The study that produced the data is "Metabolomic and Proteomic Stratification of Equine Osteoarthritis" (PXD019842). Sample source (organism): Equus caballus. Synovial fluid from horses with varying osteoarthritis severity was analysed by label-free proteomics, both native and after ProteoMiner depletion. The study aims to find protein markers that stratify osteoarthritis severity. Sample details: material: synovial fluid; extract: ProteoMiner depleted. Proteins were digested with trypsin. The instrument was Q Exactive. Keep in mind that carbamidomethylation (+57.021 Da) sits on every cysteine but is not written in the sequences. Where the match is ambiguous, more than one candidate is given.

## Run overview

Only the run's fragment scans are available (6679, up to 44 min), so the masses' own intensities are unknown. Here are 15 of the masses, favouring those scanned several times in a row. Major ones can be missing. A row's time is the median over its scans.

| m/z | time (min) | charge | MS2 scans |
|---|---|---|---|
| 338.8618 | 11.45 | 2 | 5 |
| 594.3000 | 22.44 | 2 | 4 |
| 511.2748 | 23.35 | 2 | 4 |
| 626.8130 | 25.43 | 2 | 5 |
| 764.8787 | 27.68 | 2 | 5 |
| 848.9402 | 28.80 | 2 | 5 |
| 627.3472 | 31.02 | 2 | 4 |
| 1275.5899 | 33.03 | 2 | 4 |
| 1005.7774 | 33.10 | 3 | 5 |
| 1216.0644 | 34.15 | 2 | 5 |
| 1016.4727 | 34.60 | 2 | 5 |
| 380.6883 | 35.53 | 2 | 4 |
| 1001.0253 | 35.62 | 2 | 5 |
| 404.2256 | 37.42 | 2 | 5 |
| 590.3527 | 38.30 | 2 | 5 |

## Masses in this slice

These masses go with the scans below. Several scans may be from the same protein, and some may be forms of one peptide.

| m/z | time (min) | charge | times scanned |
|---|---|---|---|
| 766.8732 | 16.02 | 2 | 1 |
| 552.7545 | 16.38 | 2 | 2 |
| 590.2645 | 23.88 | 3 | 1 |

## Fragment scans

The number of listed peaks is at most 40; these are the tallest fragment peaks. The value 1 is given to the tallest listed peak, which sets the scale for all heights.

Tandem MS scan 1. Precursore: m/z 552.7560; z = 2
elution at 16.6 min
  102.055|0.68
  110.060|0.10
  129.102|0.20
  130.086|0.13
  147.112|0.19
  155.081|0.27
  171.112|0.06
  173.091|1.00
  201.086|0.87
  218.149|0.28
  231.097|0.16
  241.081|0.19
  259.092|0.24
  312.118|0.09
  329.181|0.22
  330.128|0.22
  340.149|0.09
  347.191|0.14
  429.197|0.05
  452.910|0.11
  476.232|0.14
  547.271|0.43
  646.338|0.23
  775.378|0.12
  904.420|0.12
Plausible peptides:
1. AEEEVAEEAK: 99%
Interpreted peaks: [(102.055, "E immonium"), (129.102, "y1-H2O"), (130.086, "y1-NH3"), (147.112, "y1"), (171.112, "int VA"), (173.091, "a2"), (201.086, "b2"), (218.149, "y2"), (231.097, "int EE-CO"), (241.081, "int EE-H2O"), (259.092, "int EE"), (312.118, "b3-H2O"), (329.181, "y3-H2O"), (330.128, "b3"), (347.191, "y3"), (429.197, "int EEVA"), (476.232, "y4"), (547.271, "y5"), (646.338, "y6"), (775.378, "y7"), (904.420, "y8")]

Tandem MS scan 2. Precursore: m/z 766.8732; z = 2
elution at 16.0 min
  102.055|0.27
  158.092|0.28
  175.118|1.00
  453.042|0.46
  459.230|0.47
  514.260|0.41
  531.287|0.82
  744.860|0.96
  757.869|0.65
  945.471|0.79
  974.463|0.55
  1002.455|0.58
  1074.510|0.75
Plausible peptides:
1. GGTSREGGQTAPASTR: 90%
Interpreted peaks: [(102.055, "E immonium"), (158.092, "y1-NH3"), (175.118, "y1"), (459.230, "b5"), (514.260, "y5-NH3"), (531.287, "y5"), (757.869, "precursor-H2O 2+"), (945.471, "y10"), (974.463, "a11"), (1002.455, "b11"), (1074.510, "y11")]

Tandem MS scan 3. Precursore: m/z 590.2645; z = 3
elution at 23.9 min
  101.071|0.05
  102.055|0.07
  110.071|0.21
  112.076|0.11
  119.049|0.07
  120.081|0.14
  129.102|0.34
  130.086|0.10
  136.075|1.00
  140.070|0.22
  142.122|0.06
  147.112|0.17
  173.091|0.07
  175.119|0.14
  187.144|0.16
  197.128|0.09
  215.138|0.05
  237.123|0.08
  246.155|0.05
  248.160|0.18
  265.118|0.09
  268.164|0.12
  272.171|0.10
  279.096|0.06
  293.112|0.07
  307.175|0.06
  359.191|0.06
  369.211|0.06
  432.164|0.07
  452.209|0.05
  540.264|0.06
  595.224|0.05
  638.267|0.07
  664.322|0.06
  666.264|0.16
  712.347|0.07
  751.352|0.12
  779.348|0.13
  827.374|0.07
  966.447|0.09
Plausible peptides:
1. DCRYALYDATYETK: 99%
Interpreted peaks: [(102.055, "E immonium"), (129.102, "y1-H2O"), (130.086, "y1-NH3"), (136.075, "Y immonium"), (147.112, "y1"), (173.091, "int AT"), (237.123, "int TY-CO"), (248.160, "y2"), (265.118, "int TY"), (279.096, "int YD"), (293.112, "int YE"), (359.191, "y3-H2O"), (432.164, "b3"), (540.264, "y4"), (595.224, "b4"), (638.267, "a5"), (666.264, "b5"), (712.347, "y6"), (751.352, "a6"), (779.348, "b6"), (827.374, "y7")]

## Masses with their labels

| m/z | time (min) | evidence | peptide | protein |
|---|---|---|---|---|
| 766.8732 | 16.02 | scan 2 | GGTSREGGQTAPASTR | GSN |
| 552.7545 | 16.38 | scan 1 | AEEEVAEEAK | SNCG |
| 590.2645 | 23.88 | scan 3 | DCRYALYDATYETK | CFL1 |